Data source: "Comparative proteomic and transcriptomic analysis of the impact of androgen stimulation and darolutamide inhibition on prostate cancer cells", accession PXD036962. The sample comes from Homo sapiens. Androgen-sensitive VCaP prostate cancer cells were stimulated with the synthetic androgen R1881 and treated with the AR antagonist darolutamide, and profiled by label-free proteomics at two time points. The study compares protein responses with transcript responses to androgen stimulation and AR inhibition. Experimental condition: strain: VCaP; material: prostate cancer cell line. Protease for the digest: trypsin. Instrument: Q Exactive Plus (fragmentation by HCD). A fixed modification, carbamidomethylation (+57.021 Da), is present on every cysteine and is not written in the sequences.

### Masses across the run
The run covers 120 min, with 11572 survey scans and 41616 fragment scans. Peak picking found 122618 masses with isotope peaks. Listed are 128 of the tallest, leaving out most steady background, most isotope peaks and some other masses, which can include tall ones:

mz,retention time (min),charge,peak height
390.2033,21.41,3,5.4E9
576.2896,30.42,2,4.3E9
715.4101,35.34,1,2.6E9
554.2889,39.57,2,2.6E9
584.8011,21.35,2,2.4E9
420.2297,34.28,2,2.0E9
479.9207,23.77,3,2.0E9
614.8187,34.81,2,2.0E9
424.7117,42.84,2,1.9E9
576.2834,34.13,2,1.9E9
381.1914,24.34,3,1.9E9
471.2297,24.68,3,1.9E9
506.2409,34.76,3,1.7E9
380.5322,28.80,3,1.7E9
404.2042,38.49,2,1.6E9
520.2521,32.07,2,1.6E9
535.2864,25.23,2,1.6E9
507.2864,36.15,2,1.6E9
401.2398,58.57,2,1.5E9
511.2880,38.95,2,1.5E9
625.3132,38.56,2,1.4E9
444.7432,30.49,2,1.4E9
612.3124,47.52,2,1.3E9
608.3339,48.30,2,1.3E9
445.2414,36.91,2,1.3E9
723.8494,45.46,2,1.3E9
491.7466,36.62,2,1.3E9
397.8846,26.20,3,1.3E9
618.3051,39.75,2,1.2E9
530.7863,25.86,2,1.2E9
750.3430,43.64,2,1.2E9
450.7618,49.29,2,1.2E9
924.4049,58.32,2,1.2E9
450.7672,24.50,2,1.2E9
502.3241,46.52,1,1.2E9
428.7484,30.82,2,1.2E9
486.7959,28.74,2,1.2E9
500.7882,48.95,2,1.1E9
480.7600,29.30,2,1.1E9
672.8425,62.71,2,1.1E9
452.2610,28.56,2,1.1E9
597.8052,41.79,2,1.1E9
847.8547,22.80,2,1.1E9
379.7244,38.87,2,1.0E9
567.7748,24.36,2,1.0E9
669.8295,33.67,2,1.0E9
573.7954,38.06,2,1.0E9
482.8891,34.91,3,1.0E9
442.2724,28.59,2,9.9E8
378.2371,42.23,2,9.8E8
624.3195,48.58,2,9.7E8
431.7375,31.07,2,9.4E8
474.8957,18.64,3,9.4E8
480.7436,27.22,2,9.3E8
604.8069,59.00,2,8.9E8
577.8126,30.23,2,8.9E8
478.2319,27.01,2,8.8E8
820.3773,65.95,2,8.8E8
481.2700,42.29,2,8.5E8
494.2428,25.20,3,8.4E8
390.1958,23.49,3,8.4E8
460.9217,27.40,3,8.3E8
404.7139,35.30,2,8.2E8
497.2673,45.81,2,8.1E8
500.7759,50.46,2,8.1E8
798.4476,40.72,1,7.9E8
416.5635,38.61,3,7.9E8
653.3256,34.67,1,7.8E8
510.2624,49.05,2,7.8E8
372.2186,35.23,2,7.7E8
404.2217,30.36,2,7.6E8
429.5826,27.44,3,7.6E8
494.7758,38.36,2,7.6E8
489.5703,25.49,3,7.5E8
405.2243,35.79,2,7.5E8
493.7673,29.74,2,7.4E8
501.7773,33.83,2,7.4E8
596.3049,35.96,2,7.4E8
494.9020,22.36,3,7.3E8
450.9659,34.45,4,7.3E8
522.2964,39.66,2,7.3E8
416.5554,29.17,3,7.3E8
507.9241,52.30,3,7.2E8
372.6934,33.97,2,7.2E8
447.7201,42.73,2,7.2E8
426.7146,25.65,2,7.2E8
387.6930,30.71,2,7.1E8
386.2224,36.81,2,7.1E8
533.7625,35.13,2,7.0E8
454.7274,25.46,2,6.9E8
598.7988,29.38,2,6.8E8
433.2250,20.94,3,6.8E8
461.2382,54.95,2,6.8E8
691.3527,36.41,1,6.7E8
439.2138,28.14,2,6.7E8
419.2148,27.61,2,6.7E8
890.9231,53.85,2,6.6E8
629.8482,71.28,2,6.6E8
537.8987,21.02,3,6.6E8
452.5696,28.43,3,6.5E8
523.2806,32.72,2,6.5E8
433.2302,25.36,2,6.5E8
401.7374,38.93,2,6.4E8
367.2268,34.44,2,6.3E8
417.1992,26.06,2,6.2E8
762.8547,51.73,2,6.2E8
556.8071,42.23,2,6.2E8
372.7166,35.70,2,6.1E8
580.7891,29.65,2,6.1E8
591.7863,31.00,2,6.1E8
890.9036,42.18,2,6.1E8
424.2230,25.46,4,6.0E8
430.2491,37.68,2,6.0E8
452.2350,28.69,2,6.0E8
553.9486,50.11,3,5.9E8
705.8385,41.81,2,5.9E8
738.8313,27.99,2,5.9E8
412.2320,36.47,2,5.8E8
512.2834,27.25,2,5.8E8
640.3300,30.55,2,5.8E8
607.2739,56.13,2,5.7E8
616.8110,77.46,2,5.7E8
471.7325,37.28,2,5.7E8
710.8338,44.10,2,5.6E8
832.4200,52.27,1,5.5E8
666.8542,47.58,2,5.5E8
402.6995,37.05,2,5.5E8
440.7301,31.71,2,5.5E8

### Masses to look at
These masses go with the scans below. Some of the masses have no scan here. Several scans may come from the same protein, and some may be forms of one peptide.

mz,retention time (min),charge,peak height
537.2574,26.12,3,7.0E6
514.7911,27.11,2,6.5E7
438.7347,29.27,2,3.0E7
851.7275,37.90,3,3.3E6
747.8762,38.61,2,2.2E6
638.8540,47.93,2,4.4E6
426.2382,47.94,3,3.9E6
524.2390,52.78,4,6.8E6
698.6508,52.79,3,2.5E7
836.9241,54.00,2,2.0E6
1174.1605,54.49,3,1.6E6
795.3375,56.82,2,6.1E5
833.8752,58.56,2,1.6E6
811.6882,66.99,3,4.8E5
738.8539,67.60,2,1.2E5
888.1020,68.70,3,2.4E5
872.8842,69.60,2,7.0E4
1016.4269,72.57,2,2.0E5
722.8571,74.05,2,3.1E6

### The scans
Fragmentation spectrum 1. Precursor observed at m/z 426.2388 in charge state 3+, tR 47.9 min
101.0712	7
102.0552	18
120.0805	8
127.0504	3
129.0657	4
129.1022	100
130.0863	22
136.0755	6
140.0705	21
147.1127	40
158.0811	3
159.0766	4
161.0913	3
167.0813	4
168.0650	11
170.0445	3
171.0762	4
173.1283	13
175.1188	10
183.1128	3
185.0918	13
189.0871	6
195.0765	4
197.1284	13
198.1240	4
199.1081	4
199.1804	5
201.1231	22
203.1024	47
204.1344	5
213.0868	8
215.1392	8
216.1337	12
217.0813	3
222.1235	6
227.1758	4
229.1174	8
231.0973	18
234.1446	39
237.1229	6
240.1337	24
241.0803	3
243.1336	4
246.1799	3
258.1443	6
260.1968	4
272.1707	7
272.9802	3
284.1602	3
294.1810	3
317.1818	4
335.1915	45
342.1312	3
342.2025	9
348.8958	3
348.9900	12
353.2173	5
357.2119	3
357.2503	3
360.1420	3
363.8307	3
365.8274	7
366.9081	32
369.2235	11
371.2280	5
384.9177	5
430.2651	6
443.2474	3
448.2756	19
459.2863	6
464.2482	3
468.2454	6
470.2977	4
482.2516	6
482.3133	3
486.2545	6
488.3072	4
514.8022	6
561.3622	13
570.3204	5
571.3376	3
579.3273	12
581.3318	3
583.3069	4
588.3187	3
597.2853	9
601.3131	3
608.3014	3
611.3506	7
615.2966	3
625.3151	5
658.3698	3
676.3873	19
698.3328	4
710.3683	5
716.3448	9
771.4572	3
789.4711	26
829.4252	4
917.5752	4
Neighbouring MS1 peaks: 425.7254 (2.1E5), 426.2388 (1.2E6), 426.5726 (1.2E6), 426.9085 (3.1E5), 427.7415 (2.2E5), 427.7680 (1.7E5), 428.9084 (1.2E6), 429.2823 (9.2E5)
Top hit: TEEKLDLLTSK
Confidence: 99%
Competing matches: -
Interpreted peaks:
y1	147.1127
y2	234.1446
y3	335.1915
y4	448.2756
y5	561.3622
y6	676.3873
y7	789.4711
y8++	459.2863
b2	231.0973
b3	360.1420
b5	601.3131
b6	716.3448
b7	829.4252
y1-H2O	129.1022
y1-NH3	130.0863
y2-H2O	216.1337
y3-H2O	317.1818
y4-H2O	430.2651
y6-H2O	658.3698
y7-H2O	771.4572
y9-H2O++	514.8022
y10-H2O++	579.3273
b2-H2O	213.0868
b3-H2O	342.1312
b5-H2O	583.3069
b6-H2O	698.3328
a2	203.1024
int TS-CO	161.0913
int TS-H2O	171.0762
int TS	189.0871
int LT-H2O	197.1284
int LL-CO	199.1804
int LD-CO	201.1231
int LT	215.1392
int LL	227.1758
int LD	229.1174
int EK-H2O	240.1337
int EK	258.1443
int LDL	342.2025
int EKL-H2O	353.2173
int KLD	357.2119
int EKL	371.2280
int DLLT	443.2474
int KLDL	470.2977
int EKLD	486.2545
imm. E	102.0552

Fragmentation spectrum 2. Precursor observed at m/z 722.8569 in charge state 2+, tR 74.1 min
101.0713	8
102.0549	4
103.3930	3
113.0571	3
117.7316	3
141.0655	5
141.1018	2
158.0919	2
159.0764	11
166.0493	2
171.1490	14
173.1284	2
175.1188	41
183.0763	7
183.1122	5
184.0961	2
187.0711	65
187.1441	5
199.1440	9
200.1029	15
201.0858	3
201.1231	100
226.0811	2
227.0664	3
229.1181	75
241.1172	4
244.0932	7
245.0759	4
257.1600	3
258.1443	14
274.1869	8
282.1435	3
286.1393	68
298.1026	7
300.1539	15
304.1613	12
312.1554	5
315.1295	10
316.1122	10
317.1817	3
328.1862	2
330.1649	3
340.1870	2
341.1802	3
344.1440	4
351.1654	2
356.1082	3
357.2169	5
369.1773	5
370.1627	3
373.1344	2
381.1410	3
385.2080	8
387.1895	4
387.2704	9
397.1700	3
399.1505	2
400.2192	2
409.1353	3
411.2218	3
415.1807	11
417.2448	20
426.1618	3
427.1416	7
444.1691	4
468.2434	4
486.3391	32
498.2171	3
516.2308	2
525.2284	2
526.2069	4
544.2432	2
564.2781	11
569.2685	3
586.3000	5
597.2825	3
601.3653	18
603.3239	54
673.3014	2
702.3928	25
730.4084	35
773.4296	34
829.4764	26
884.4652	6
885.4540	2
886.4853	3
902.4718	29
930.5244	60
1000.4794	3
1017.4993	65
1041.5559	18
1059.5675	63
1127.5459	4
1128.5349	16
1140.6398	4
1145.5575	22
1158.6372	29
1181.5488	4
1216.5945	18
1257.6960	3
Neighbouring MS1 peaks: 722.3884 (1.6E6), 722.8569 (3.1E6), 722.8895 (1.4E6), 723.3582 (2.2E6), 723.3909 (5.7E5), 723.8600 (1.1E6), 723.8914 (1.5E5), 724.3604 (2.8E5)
Top hit: DLAQDEAVWLER
Confidence: 99%
Competing matches: -
Interpreted peaks:
y1	175.1188
y2	304.1613
y3	417.2448
y4	603.3239
y5	702.3928
y6	773.4296
y7	902.4718
y8	1017.4993
y9	1145.5575
y10	1216.5945
b2	229.1181
b3	300.1539
y1-NH3	158.0919
y3-NH3	400.2192
y4-NH3	586.3000
y7-H2O	884.4652
y7-NH3	885.4540
y8-NH3	1000.4794
y9-H2O	1127.5459
y9-NH3	1128.5349
y9-H2O++	564.2781
b3-H2O	282.1435
b5-H2O	525.2284
a2	201.1231
int EA-H2O	183.0763
int AQ	200.1029
int EA	201.0858
int DE-H2O	227.0664
int QD	244.0932
int DE	245.0759
int DEA-H2O	298.1026
int AQD	315.1295
int DEA	316.1122
int QDE	373.1344
int DEAV	415.1807
int AQDE	444.1691
imm. Q	101.0713
imm. E	102.0549
Likely also present: GEVVETVEDVIVR [z=2] - b2 187.0711, y2 274.1869, b3 286.1393, b4 385.2080, y3 387.2704, y4 486.3391, y5 601.3653, y6 730.4084, y7 829.4764, y8 930.5244, y9 1059.5675, y10 1158.6372, y11 1257.6960

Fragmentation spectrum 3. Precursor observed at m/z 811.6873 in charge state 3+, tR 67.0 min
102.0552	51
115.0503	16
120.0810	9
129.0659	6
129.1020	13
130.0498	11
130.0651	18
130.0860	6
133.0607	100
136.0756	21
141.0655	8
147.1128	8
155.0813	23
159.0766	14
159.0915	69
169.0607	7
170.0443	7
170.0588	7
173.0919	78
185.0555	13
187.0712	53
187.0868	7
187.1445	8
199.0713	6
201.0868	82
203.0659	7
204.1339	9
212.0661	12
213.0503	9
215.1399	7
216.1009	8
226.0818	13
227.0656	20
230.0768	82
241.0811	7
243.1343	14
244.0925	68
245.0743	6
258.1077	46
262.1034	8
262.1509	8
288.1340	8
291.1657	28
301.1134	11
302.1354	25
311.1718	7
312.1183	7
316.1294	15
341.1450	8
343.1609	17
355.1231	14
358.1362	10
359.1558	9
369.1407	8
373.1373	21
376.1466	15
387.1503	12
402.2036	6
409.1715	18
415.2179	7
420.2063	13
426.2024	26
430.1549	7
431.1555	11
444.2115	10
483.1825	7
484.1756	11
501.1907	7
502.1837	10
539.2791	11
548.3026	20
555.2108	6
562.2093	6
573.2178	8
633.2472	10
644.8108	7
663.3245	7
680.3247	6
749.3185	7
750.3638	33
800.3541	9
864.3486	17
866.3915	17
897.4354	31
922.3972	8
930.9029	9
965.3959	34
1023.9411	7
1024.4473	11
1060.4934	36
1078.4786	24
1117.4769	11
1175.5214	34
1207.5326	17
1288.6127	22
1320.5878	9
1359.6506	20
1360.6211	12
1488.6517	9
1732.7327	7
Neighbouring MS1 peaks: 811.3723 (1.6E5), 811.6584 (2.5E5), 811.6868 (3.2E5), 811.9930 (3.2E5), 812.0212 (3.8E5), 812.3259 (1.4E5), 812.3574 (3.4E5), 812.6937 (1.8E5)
Top hit: AEGEWEDQEALDYFSDKESGK
Confidence: 99%
Competing matches: -
Interpreted peaks:
y1	147.1128
y2	204.1339
y3	291.1657
y4	420.2063
y5	548.3026
y6	663.3245
y7	750.3638
y8	897.4354
y9	1060.4934
y10	1175.5214
y11	1288.6127
y11++	644.8108
y12	1359.6506
y12++	680.3247
y15++	866.3915
y16++	930.9029
y17++	1023.9411
b2	201.0868
b3	258.1077
b4	387.1503
y1-H2O	129.1020
y1-NH3	130.0860
y4-H2O	402.2036
y14-NH3++	800.3541
y16-NH3++	922.3972
b4-H2O	369.1407
a2	173.0919
a4	359.1558
int EDQ-H2O	355.1231
int EDQ	373.1373
int WED	431.1555
imm. E	102.0552
imm. F	120.0810
imm. Y	136.0756
imm. W	159.0915
y17++ M+1	1024.4473

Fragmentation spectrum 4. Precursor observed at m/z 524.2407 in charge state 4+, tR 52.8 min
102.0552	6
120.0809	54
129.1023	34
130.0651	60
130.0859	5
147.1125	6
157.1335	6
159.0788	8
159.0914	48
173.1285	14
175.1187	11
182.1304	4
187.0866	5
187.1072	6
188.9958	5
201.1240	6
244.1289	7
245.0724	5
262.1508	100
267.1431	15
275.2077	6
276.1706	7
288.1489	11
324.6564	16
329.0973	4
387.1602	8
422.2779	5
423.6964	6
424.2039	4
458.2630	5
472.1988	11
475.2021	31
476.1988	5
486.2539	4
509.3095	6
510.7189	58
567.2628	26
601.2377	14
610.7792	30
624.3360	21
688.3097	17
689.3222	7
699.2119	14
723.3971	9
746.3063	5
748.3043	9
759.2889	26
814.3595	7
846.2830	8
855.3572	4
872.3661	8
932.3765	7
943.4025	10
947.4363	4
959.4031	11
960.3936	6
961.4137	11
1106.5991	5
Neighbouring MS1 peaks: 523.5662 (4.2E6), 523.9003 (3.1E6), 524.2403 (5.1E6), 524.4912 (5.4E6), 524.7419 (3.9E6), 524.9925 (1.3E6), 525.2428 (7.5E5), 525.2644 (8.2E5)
Top hit: KDELSDWSLAGEDDRDSR
Confidence: 99%
Competing matches: -
Interpreted peaks:
y1	175.1187
y2	262.1508
y4++	267.1431
y5++	324.6564
y8++	475.2021
y9++	510.7189
y10++	567.2628
y11++	610.7792
b2	244.1289
b3++	187.0866
b4	486.2539
b6	688.3097
y6-NH3	746.3063
y8-NH3	932.3765
a4	458.2630
int LS-CO	173.1285
int LS	201.1240
int DDR	387.1602
imm. E	102.0552
imm. W	159.0914

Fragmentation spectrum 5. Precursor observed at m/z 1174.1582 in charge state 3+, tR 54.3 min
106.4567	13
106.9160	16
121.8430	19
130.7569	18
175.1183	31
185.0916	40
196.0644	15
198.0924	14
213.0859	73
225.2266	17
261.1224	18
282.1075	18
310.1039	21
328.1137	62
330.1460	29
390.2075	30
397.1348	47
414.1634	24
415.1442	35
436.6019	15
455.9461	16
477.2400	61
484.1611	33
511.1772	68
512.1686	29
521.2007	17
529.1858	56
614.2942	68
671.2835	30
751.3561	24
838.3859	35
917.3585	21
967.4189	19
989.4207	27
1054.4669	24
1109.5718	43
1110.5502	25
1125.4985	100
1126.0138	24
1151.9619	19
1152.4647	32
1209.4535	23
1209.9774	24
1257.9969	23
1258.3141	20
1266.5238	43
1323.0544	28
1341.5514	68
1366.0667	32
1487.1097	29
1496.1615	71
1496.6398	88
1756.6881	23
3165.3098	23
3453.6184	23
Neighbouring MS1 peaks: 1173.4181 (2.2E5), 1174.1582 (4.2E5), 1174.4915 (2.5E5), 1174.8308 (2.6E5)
Top hit: DPDSNPYSLLDN[Deamidated]TESDQTADTDASESHHSTNR
Confidence: 70%
Competing matches: DPDSNPYSLLDNTESDQ[Deamidated]TADTDASESHHSTNR, probability 10%
The site of the modification is ambiguous.
Interpreted peaks (first sequence):
y1	175.1183
y3	390.2075
y4	477.2400
y5	614.2942
y6	751.3561
y7	838.3859
y8	967.4189
y9	1054.4669
y10	1125.4985
y12	1341.5514
y12++	671.2835
y21++	1152.4647
y22++	1209.9774
y23++	1266.5238
y24++	1323.0544
y27++	1496.6398
b2	213.0859
b3	328.1137
b4	415.1442
b5	529.1858
b9	989.4207
y23-NH3++	1257.9969
b3-H2O	310.1039
b4-H2O	397.1348
b5-H2O	511.1772
b5-NH3	512.1686
a2	185.0916
int PY	261.1224
int PDSN	414.1634

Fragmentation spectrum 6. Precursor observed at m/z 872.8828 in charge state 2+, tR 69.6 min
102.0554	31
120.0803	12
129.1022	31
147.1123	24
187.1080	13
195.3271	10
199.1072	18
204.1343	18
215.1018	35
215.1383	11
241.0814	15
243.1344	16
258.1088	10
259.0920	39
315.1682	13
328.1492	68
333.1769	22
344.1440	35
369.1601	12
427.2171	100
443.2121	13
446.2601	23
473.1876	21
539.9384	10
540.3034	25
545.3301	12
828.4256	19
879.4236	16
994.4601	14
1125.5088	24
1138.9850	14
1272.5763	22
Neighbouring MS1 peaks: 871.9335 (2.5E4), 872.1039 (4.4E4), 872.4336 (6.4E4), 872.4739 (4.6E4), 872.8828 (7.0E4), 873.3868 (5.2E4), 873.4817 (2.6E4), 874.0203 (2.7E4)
Top hit: [Formyl]-SVEEFMDSSVEDSKK
Confidence: 35%
Competing matches: -
Interpreted peaks:
y1	147.1123
y9	994.4601
y10	1125.5088
y11	1272.5763
b2	215.1018
b3	344.1440
b4	473.1876
y1-H2O	129.1022
a2	187.1080
imm. E	102.0554
imm. F	120.0803

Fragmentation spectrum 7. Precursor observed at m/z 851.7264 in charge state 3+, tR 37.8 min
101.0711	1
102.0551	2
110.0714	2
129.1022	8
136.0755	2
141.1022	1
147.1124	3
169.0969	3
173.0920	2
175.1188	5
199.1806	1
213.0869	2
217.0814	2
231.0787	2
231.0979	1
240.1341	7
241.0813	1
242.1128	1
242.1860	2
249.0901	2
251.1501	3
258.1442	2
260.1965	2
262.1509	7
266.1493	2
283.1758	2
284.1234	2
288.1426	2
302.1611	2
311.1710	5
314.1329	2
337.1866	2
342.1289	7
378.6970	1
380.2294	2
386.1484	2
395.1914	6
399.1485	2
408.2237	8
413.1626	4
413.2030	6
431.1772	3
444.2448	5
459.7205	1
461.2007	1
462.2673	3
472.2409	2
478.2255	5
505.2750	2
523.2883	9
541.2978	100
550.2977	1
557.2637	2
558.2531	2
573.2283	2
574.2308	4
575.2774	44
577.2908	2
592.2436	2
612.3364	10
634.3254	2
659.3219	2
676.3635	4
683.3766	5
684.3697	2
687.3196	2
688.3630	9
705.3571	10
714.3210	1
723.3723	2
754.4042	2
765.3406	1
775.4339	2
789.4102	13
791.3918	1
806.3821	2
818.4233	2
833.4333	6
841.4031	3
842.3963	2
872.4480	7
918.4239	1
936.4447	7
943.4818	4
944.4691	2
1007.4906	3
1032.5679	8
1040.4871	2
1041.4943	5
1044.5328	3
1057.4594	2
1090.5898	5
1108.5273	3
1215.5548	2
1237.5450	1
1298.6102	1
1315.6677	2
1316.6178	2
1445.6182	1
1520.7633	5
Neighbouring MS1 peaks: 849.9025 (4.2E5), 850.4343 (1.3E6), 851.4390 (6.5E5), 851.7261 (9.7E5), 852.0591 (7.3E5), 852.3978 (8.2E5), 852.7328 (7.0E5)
Top hit: IKDDGPSQSESATETAM[Oxidation]TLPSESR
Confidence: 99%
Competing matches: -
Interpreted peaks:
y1	175.1188
y2	262.1509
y4	478.2255
y5	575.2774
y5++	288.1426
y6	688.3630
y7	789.4102
y8	936.4447
y9	1007.4906
y10	1108.5273
b2	242.1860
b4	472.2409
b8	841.4031
b12	1215.5548
y4-NH3	461.2007
y5-H2O	557.2637
y5-NH3	558.2531
y8-CH4SO	872.4480
y8-H2O++	459.7205
y9-CH4SO	943.4818
y10-CH4SO	1044.5328
b14-H2O++	714.3210
b15-NH3++	765.3406
a4	444.2448
int GPS	242.1128
int PSE	314.1329
imm. Q	101.0711
imm. E	102.0551

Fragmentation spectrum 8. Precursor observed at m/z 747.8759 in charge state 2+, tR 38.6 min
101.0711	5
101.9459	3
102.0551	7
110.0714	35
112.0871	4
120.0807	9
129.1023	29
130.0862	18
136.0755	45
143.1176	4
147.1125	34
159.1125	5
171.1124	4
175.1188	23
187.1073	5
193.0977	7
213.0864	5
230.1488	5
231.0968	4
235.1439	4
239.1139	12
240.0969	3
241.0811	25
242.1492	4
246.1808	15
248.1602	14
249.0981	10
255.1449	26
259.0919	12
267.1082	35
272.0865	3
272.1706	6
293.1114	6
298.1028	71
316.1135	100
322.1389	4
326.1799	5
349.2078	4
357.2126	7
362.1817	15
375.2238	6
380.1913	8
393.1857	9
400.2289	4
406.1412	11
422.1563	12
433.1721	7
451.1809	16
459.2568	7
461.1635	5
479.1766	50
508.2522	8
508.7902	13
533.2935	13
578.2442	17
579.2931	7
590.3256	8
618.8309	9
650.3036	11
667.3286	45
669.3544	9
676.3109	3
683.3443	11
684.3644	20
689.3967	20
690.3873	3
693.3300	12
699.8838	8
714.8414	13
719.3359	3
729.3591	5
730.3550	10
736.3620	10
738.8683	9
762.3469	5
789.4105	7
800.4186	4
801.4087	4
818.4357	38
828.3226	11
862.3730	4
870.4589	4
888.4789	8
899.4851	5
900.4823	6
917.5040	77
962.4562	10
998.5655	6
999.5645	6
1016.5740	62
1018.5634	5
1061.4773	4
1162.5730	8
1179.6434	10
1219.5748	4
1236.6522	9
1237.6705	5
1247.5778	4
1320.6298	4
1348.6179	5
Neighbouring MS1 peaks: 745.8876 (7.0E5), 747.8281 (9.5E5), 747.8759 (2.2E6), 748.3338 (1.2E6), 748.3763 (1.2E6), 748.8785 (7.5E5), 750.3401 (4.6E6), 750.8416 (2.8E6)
Top hit: [Formyl]-ETGYVVERPSTTK
Confidence: 90%
Competing matches: -
Interpreted peaks:
y1	147.1125
y2	248.1602
y3	349.2078
y5	533.2935
y6	689.3967
y7	818.4357
y8	917.5040
y8++	459.2568
y9	1016.5740
y9++	508.7902
y10	1179.6434
y10++	590.3256
y11	1236.6522
y11++	618.8309
y12++	669.3544
b2	259.0919
b3	316.1135
b4	479.1766
b5	578.2442
b8	962.4562
b11	1247.5778
y1-H2O	129.1023
y1-NH3	130.0862
y2-H2O	230.1488
y7-H2O	800.4186
y7-NH3	801.4087
y8-H2O	899.4851
y8-NH3	900.4823
y9-H2O	998.5655
b2-H2O	241.0811
b3-H2O	298.1028
b4-H2O	461.1635
a2	231.0968
a4	451.1809
parent-H2O++	738.8683
int TGY	322.1389
imm. E	102.0551
imm. R-NH3	112.0871
imm. Y	136.0755
y9-H2O M+1	999.5645

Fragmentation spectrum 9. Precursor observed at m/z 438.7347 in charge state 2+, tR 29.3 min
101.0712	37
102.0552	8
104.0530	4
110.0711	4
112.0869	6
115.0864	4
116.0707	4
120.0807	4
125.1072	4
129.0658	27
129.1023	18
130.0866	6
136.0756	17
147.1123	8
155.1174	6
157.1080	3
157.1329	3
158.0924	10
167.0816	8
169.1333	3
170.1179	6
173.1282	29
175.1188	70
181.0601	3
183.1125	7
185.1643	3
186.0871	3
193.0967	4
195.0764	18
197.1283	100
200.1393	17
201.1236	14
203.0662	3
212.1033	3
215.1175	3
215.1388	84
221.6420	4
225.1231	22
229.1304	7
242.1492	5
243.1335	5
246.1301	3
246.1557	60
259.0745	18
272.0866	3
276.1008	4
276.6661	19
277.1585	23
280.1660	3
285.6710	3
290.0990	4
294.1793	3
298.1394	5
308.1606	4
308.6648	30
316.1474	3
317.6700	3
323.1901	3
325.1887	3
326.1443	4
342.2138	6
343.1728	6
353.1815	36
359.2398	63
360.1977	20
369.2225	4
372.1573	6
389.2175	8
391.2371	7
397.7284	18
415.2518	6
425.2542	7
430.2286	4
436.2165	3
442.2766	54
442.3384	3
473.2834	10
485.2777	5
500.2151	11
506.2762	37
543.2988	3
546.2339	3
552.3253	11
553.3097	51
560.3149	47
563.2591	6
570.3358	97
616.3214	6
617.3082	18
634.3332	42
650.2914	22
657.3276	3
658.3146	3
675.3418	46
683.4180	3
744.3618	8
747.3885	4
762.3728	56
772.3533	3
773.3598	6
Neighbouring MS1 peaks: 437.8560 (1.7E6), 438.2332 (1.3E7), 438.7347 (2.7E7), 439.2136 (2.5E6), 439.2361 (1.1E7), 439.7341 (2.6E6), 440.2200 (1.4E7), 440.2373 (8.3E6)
Top hit: EIQM[Oxidation]LAR
Confidence: 90%
Competing matches: -
Interpreted peaks:
y1	175.1188
y2	246.1557
y3	359.2398
y4	506.2762
y5	634.3332
y5++	317.6700
b2	243.1335
y1-H2O	157.1080
y1-NH3	158.0924
y2-NH3	229.1304
y3-NH3	342.2138
y4-CH4SO	442.2766
y5-CH4SO	570.3358
y5-NH3	617.3082
y5-CH4SO++	285.6710
y6-CH4SO	683.4180
b2-H2O	225.1231
b3-H2O	353.1815
b4-H2O	500.2151
a1	102.0552
a2	215.1388
imm. Q	101.0712
imm. M	104.0530
imm. R-NH3	112.0869

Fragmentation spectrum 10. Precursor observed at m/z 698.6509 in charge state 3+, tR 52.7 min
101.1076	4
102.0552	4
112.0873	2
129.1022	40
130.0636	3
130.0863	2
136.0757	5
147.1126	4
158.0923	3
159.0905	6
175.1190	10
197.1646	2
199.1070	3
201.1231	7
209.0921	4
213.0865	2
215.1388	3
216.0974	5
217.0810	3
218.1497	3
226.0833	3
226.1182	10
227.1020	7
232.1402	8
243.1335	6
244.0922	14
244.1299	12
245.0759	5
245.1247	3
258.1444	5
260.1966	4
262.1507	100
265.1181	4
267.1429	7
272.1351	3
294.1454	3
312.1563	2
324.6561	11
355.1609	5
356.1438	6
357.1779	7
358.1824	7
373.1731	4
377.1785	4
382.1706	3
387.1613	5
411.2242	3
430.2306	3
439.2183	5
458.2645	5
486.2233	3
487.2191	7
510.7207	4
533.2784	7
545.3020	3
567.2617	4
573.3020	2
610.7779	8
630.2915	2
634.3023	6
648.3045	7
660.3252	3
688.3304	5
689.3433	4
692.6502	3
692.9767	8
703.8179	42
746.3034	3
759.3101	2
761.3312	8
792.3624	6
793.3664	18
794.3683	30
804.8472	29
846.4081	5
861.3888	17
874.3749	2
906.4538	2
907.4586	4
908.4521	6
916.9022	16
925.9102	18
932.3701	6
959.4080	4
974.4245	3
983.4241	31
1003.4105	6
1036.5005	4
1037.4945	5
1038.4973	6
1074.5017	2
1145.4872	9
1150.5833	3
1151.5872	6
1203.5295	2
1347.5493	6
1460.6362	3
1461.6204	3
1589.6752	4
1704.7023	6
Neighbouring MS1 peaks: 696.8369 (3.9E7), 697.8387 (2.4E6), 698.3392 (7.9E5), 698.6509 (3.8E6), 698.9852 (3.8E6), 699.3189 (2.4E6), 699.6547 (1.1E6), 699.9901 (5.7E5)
The same neutral mass as scan 4, at another charge and at about the same time. The peaks in common include scan 4's b2, y1, y2, y4++, y5++, y9++, y10++ and y11++.
Top hit: KDELSDWSLAGEDDRDSR
Confidence: 99%
Competing matches: -
Interpreted peaks:
y1	175.1190
y2	262.1507
y3	377.1785
y4	533.2784
y4++	267.1429
y5	648.3045
y5++	324.6561
y6++	382.1706
y9++	510.7207
y10++	567.2617
y11++	610.7779
y12++	703.8179
y13++	761.3312
y14++	804.8472
y15++	861.3888
y16++	925.9102
y17++	983.4241
b2	244.1299
b3	373.1731
b9	1074.5017
b16++	916.9022
y1-NH3	158.0923
y2-NH3	245.1247
y5-H2O	630.2915
y6-NH3	746.3034
y8-NH3	932.3701
y9-NH3	1003.4105
y11-NH3	1203.5295
y17-H2O++	974.4245
b2-H2O	226.1182
b2-NH3	227.1020
b3-H2O	355.1609
b3-NH3	356.1438
a1	101.1076
parent-H2O+++	692.6502
parent-NH3+++	692.9767
int LS	201.1231
int EL-CO	215.1388
int DE-CO	217.0810
int EL	243.1335
int DE	245.0759
int DR	272.1351
int DDR	387.1613
imm. E	102.0552
imm. R-NH3	112.0873
imm. W	159.0905

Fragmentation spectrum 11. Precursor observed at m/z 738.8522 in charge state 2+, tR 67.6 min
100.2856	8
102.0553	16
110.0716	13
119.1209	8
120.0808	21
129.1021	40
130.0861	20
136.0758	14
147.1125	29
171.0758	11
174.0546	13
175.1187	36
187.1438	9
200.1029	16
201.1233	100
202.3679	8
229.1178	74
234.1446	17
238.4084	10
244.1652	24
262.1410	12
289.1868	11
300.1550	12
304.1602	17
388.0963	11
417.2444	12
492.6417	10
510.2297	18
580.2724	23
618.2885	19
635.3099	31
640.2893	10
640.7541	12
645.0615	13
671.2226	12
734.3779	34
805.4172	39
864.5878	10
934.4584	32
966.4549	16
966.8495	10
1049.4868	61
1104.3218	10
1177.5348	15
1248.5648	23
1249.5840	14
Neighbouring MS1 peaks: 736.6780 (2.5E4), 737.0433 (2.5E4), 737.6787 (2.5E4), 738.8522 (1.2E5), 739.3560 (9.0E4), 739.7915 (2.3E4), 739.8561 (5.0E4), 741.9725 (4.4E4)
Against scan 2, the neutral mass is about 31.99 Da heavier. Shared peaks include scan 2's b2, b3, y1, y2 and y3. Shifted by that mass: that scan's y4 to 635.3099, y5 to 734.3779, y6 to 805.4172, y7 to 934.4584, y8 to 1049.4868.
Top hit: DLAQDEAVW[Dioxidation]LER
Confidence: 90%
Competing matches: -
Interpreted peaks:
y1	175.1187
y2	304.1602
y3	417.2444
y4	635.3099
y5	734.3779
y6	805.4172
y7	934.4584
y8	1049.4868
y9	1177.5348
y10	1248.5648
b2	229.1178
b3	300.1550
y4-NH3	618.2885
y9-H2O++	580.2724
a2	201.1233
int AQ	200.1029
imm. E	102.0553

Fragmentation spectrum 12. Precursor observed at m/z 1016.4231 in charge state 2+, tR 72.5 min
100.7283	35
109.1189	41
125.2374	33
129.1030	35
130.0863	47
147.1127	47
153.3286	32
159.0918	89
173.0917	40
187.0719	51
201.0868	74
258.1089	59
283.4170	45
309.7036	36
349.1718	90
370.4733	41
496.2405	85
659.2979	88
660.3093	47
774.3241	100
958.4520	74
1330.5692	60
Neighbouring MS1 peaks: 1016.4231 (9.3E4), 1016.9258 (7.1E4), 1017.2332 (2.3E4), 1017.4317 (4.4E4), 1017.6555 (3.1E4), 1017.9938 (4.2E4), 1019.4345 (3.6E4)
Relative to scan 3, the neutral mass is about 401.21 Da lighter. The peaks in common include that scan's b2, b3 and y1. Shifted by that mass: that scan's y9 to 659.2979 (y5 here), y10 to 774.3241 (y6 here), y12 to 958.4520 (y8 here).
Top hit: AEGEWEDQEALDYFSDK
Confidence: 99%
Competing matches: -
Interpreted peaks:
y1	147.1127
y3	349.1718
y4	496.2405
y5	659.2979
y6	774.3241
y8	958.4520
y11	1330.5692
b2	201.0868
b3	258.1089
y1-H2O	129.1030
y1-NH3	130.0863
a2	173.0917
int EG	187.0719
imm. W	159.0918

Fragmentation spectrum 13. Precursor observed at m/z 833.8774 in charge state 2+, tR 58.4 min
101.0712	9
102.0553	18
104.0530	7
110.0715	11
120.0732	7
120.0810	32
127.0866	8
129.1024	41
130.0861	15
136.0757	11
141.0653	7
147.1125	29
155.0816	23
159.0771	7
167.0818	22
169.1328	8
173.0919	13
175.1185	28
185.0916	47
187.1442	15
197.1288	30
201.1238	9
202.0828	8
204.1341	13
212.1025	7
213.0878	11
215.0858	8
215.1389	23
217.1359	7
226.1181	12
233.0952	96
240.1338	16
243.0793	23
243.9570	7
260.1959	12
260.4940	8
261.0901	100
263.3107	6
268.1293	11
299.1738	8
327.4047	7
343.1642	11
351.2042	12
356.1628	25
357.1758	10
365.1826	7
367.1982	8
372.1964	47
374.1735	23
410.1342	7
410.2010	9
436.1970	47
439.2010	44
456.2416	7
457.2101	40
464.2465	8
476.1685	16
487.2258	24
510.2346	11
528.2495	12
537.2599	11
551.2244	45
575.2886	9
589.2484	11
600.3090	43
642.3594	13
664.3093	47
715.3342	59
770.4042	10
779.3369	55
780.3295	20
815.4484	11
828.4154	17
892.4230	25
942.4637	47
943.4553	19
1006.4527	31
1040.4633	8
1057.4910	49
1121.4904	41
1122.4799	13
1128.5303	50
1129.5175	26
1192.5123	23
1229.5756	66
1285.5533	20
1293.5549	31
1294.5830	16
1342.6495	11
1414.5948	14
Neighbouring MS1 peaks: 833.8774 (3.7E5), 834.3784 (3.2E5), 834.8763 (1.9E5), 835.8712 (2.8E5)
Top hit: EMLTADNLDIDNM[Oxidation]R
Confidence: 99%
Competing matches: -
Interpreted peaks:
y1	175.1185
y3	436.1970
y4	551.2244
y5	664.3093
y6	779.3369
y7	892.4230
y8	1006.4527
y9	1121.4904
y10	1192.5123
y11	1293.5549
b2	261.0901
b3	374.1735
y3-CH4SO	372.1964
y4-CH4SO	487.2258
y5-CH4SO	600.3090
y6-CH4SO	715.3342
y7-CH4SO	828.4154
y8-CH4SO	942.4637
y9-CH4SO	1057.4910
y10-CH4SO	1128.5303
y11-CH4SO	1229.5756
b2-H2O	243.0793
b3-H2O	356.1628
b4-H2O	457.2101
b5-H2O	528.2495
a1	102.0553
a2	233.0952
int NLDI	456.2416
imm. M	104.0530

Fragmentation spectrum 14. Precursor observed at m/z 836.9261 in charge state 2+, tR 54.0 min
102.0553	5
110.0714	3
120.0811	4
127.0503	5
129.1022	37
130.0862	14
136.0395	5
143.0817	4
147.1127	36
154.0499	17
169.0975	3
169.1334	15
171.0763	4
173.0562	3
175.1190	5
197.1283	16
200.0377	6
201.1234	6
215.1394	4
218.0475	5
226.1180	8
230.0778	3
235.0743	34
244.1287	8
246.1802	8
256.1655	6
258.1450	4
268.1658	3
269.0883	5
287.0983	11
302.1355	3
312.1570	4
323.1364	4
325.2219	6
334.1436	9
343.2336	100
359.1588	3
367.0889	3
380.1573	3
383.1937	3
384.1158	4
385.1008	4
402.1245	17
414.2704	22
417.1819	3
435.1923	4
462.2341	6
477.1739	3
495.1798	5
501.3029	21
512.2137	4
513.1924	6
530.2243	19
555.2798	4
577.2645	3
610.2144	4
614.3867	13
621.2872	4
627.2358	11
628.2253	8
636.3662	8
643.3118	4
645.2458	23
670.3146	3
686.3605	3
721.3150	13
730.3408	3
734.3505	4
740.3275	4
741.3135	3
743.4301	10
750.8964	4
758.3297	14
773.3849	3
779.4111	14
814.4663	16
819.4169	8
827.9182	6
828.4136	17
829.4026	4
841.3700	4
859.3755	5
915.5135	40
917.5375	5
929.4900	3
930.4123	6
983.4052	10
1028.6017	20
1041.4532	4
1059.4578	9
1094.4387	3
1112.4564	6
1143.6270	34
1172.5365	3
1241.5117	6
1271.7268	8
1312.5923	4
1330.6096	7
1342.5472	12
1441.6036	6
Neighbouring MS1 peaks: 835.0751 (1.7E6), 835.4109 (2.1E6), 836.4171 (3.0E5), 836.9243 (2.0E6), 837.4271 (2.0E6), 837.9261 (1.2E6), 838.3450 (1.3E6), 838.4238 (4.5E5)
Top hit: N[Deamidated]GNDKDITAELSAPVK
Confidence: 99%
Competing matches: -
Interpreted peaks:
y1	147.1127
y2	246.1802
y3	343.2336
y4	414.2704
y5	501.3029
y6	614.3867
y7	743.4301
y8	814.4663
y9	915.5135
y10	1028.6017
y11	1143.6270
y12	1271.7268
y12++	636.3662
y14++	750.8964
y15++	779.4111
b2	173.0562
b3	287.0983
b4	402.1245
b5	530.2243
b6	645.2458
b7	758.3297
b8	859.3755
b9	930.4123
b10	1059.4578
b11	1172.5365
b13	1330.6096
y1-H2O	129.1022
y1-NH3	130.0862
y3-H2O	325.2219
b3-H2O	269.0883
b4-H2O	384.1158
b4-NH3	385.1008
b5-H2O	512.2137
b5-NH3	513.1924
b6-H2O	627.2358
b6-NH3	628.2253
b7-H2O	740.3275
b8-H2O	841.3700
b10-H2O	1041.4532
b12-H2O++	621.2872
b13-H2O	1312.5923
a7	730.3408
parent-H2O++	827.9182
parent-NH3++	828.4136
int AP	169.0975
int PV-CO	169.1334
int PV	197.1283
int LS	201.1234
int IT	215.1394
int ND	230.0778
int DK	244.1287
int APV	268.1658
int TAE	302.1355
int DKD	359.1588
imm. E	102.0553

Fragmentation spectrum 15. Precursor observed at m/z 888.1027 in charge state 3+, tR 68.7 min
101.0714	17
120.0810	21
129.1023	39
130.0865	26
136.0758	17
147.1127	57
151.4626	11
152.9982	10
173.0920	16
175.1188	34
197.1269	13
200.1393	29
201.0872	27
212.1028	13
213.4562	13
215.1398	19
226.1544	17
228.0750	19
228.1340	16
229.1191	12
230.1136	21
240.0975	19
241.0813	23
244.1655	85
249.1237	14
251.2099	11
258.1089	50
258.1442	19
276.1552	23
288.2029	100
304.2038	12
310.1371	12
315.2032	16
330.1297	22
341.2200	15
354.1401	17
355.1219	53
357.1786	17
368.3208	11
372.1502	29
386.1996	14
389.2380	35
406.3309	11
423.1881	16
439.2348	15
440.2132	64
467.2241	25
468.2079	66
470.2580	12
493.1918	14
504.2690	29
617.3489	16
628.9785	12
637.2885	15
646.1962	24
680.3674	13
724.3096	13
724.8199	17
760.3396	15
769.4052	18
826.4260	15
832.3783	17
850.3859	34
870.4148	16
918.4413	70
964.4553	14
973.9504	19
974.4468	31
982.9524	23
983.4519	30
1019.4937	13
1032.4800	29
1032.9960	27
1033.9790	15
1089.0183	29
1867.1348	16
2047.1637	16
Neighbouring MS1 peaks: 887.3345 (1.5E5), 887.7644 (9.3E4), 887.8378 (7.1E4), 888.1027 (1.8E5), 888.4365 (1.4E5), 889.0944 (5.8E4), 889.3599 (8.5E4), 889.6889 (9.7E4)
Top hit: QENILVEPDTDEQRDYVIDLEK via the M+1 peak
Confidence: 99%
Competing matches: -
Interpreted peaks:
y1	147.1127
y2	276.1552
y3	389.2380
y4	504.2690
y5	617.3489
y15++	918.4413
y16++	982.9524
y17++	1032.4800
y18++	1089.0183
b2	258.1089
b3	372.1502
b7	826.4260
y1-H2O	129.1023
y1-NH3	130.0865
y2-H2O	258.1442
y16-H2O++	973.9504
y16-NH3++	974.4468
b2-H2O	240.0975
b2-NH3	241.0813
b3-H2O	354.1401
b3-NH3	355.1219
b4-H2O	467.2241
b4-NH3	468.2079
b6-NH3	680.3674
a1	101.0714
a2	230.1136
int NI-CO	200.1393
int NI	228.1340
int VE	229.1191
int NIL	341.2200
int ENI	357.1786
int ENIL	470.2580
imm. Y	136.0758
y16++ M+1	983.4519

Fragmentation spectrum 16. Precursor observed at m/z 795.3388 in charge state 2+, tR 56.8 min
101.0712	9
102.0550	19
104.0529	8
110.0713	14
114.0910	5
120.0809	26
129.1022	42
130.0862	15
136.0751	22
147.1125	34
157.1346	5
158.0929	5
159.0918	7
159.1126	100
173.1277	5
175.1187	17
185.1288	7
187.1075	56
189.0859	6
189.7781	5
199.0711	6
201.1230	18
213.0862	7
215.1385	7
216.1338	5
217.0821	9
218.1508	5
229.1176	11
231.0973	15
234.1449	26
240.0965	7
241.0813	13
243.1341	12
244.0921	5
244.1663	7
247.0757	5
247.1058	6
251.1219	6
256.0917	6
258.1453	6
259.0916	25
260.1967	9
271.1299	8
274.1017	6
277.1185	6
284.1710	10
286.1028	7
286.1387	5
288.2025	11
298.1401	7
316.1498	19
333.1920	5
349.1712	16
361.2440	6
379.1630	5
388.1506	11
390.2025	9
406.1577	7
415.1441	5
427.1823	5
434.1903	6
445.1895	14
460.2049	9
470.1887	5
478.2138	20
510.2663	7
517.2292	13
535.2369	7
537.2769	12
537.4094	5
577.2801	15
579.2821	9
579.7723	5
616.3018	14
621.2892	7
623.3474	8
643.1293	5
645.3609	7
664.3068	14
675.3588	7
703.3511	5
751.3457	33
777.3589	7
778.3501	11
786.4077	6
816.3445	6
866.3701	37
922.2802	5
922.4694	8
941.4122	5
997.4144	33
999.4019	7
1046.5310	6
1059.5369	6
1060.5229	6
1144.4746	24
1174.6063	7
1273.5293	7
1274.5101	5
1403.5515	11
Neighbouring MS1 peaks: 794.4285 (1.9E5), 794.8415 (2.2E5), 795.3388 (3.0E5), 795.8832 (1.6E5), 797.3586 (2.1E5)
Top hit: SVEEFMDSSVEDSK via the M+1 peak
Confidence: 99%
Competing matches: -
Interpreted peaks:
y1	147.1125
y2	234.1449
y3	349.1712
y4	478.2138
y5	577.2801
y6	664.3068
y7	751.3457
y8	866.3701
y9	997.4144
y10	1144.4746
y11	1273.5293
b2	187.1075
b3	316.1498
b4	445.1895
y1-H2O	129.1022
y1-NH3	130.0862
y2-H2O	216.1338
y4-H2O	460.2049
b3-H2O	298.1401
b4-H2O	427.1823
a2	159.1126
int VE-CO	201.1230
int VE	229.1176
int EE-CO	231.0973
int EE-H2O	241.0813
int MD	247.0757
int EE	259.0916
int EF	277.1185
int EEF-H2O	388.1506
int EEF	406.1577
imm. E	102.0550
imm. M	104.0529
imm. F	120.0809

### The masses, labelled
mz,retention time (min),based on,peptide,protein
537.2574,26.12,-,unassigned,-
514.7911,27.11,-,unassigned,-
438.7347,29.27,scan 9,EIQM[Oxidation]LAR,DDX3X (or a close relative)
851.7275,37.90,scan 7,IKDDGPSQSESATETAM[Oxidation]TLPSESR,LRRC40
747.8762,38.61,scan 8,[Formyl]-ETGYVVERPSTTK,BCLAF1
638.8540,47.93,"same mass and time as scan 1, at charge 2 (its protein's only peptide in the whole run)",TEEKLDLLTSK,AFTPH (rests on one peptide)
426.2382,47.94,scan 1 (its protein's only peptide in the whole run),TEEKLDLLTSK,AFTPH (rests on one peptide)
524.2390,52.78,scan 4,KDELSDWSLAGEDDRDSR,FXR1
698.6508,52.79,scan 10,KDELSDWSLAGEDDRDSR,FXR1
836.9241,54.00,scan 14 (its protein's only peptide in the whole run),N[Deamidated]GNDKDITAELSAPVK,AFTPH (rests on one peptide)
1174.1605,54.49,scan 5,DPDSNPYSLLDN[Deamidated]TESDQTADTDASESHHSTNR (uncertain),"FXR1, if the peptide is right"
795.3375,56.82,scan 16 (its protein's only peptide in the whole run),SVEEFMDSSVEDSK via the M+1 peak,GCFC2 (rests on one peptide)
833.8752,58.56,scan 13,EMLTADNLDIDNM[Oxidation]R,PUS7
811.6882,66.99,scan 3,AEGEWEDQEALDYFSDKESGK,BCLAF1
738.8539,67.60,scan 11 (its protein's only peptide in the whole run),DLAQDEAVW[Dioxidation]LER,MPG (rests on one peptide)
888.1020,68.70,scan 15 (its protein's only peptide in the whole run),QENILVEPDTDEQRDYVIDLEK via the M+1 peak,GINS4 (rests on one peptide)
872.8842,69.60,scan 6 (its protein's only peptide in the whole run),[Formyl]-SVEEFMDSSVEDSKK (only a guess),"GCFC2, if the peptide is right (rests on one peptide)"
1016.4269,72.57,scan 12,AEGEWEDQEALDYFSDK,BCLAF1
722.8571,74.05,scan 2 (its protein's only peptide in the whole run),DLAQDEAVWLER,MPG (rests on one peptide)

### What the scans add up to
- Scans 1 and 14: 2 peptides of Aftiphilin (AFTPH, Q6ULP2). These scans cover residues 86-101 and 354-364 of its 936 residues.
- Scans 3, 8 and 12: 3 peptides of Bcl-2-associated transcription factor 1 (BCLAF1, Q9NYF8). These scans cover residues 371-391 and 463-475 of its 920 residues.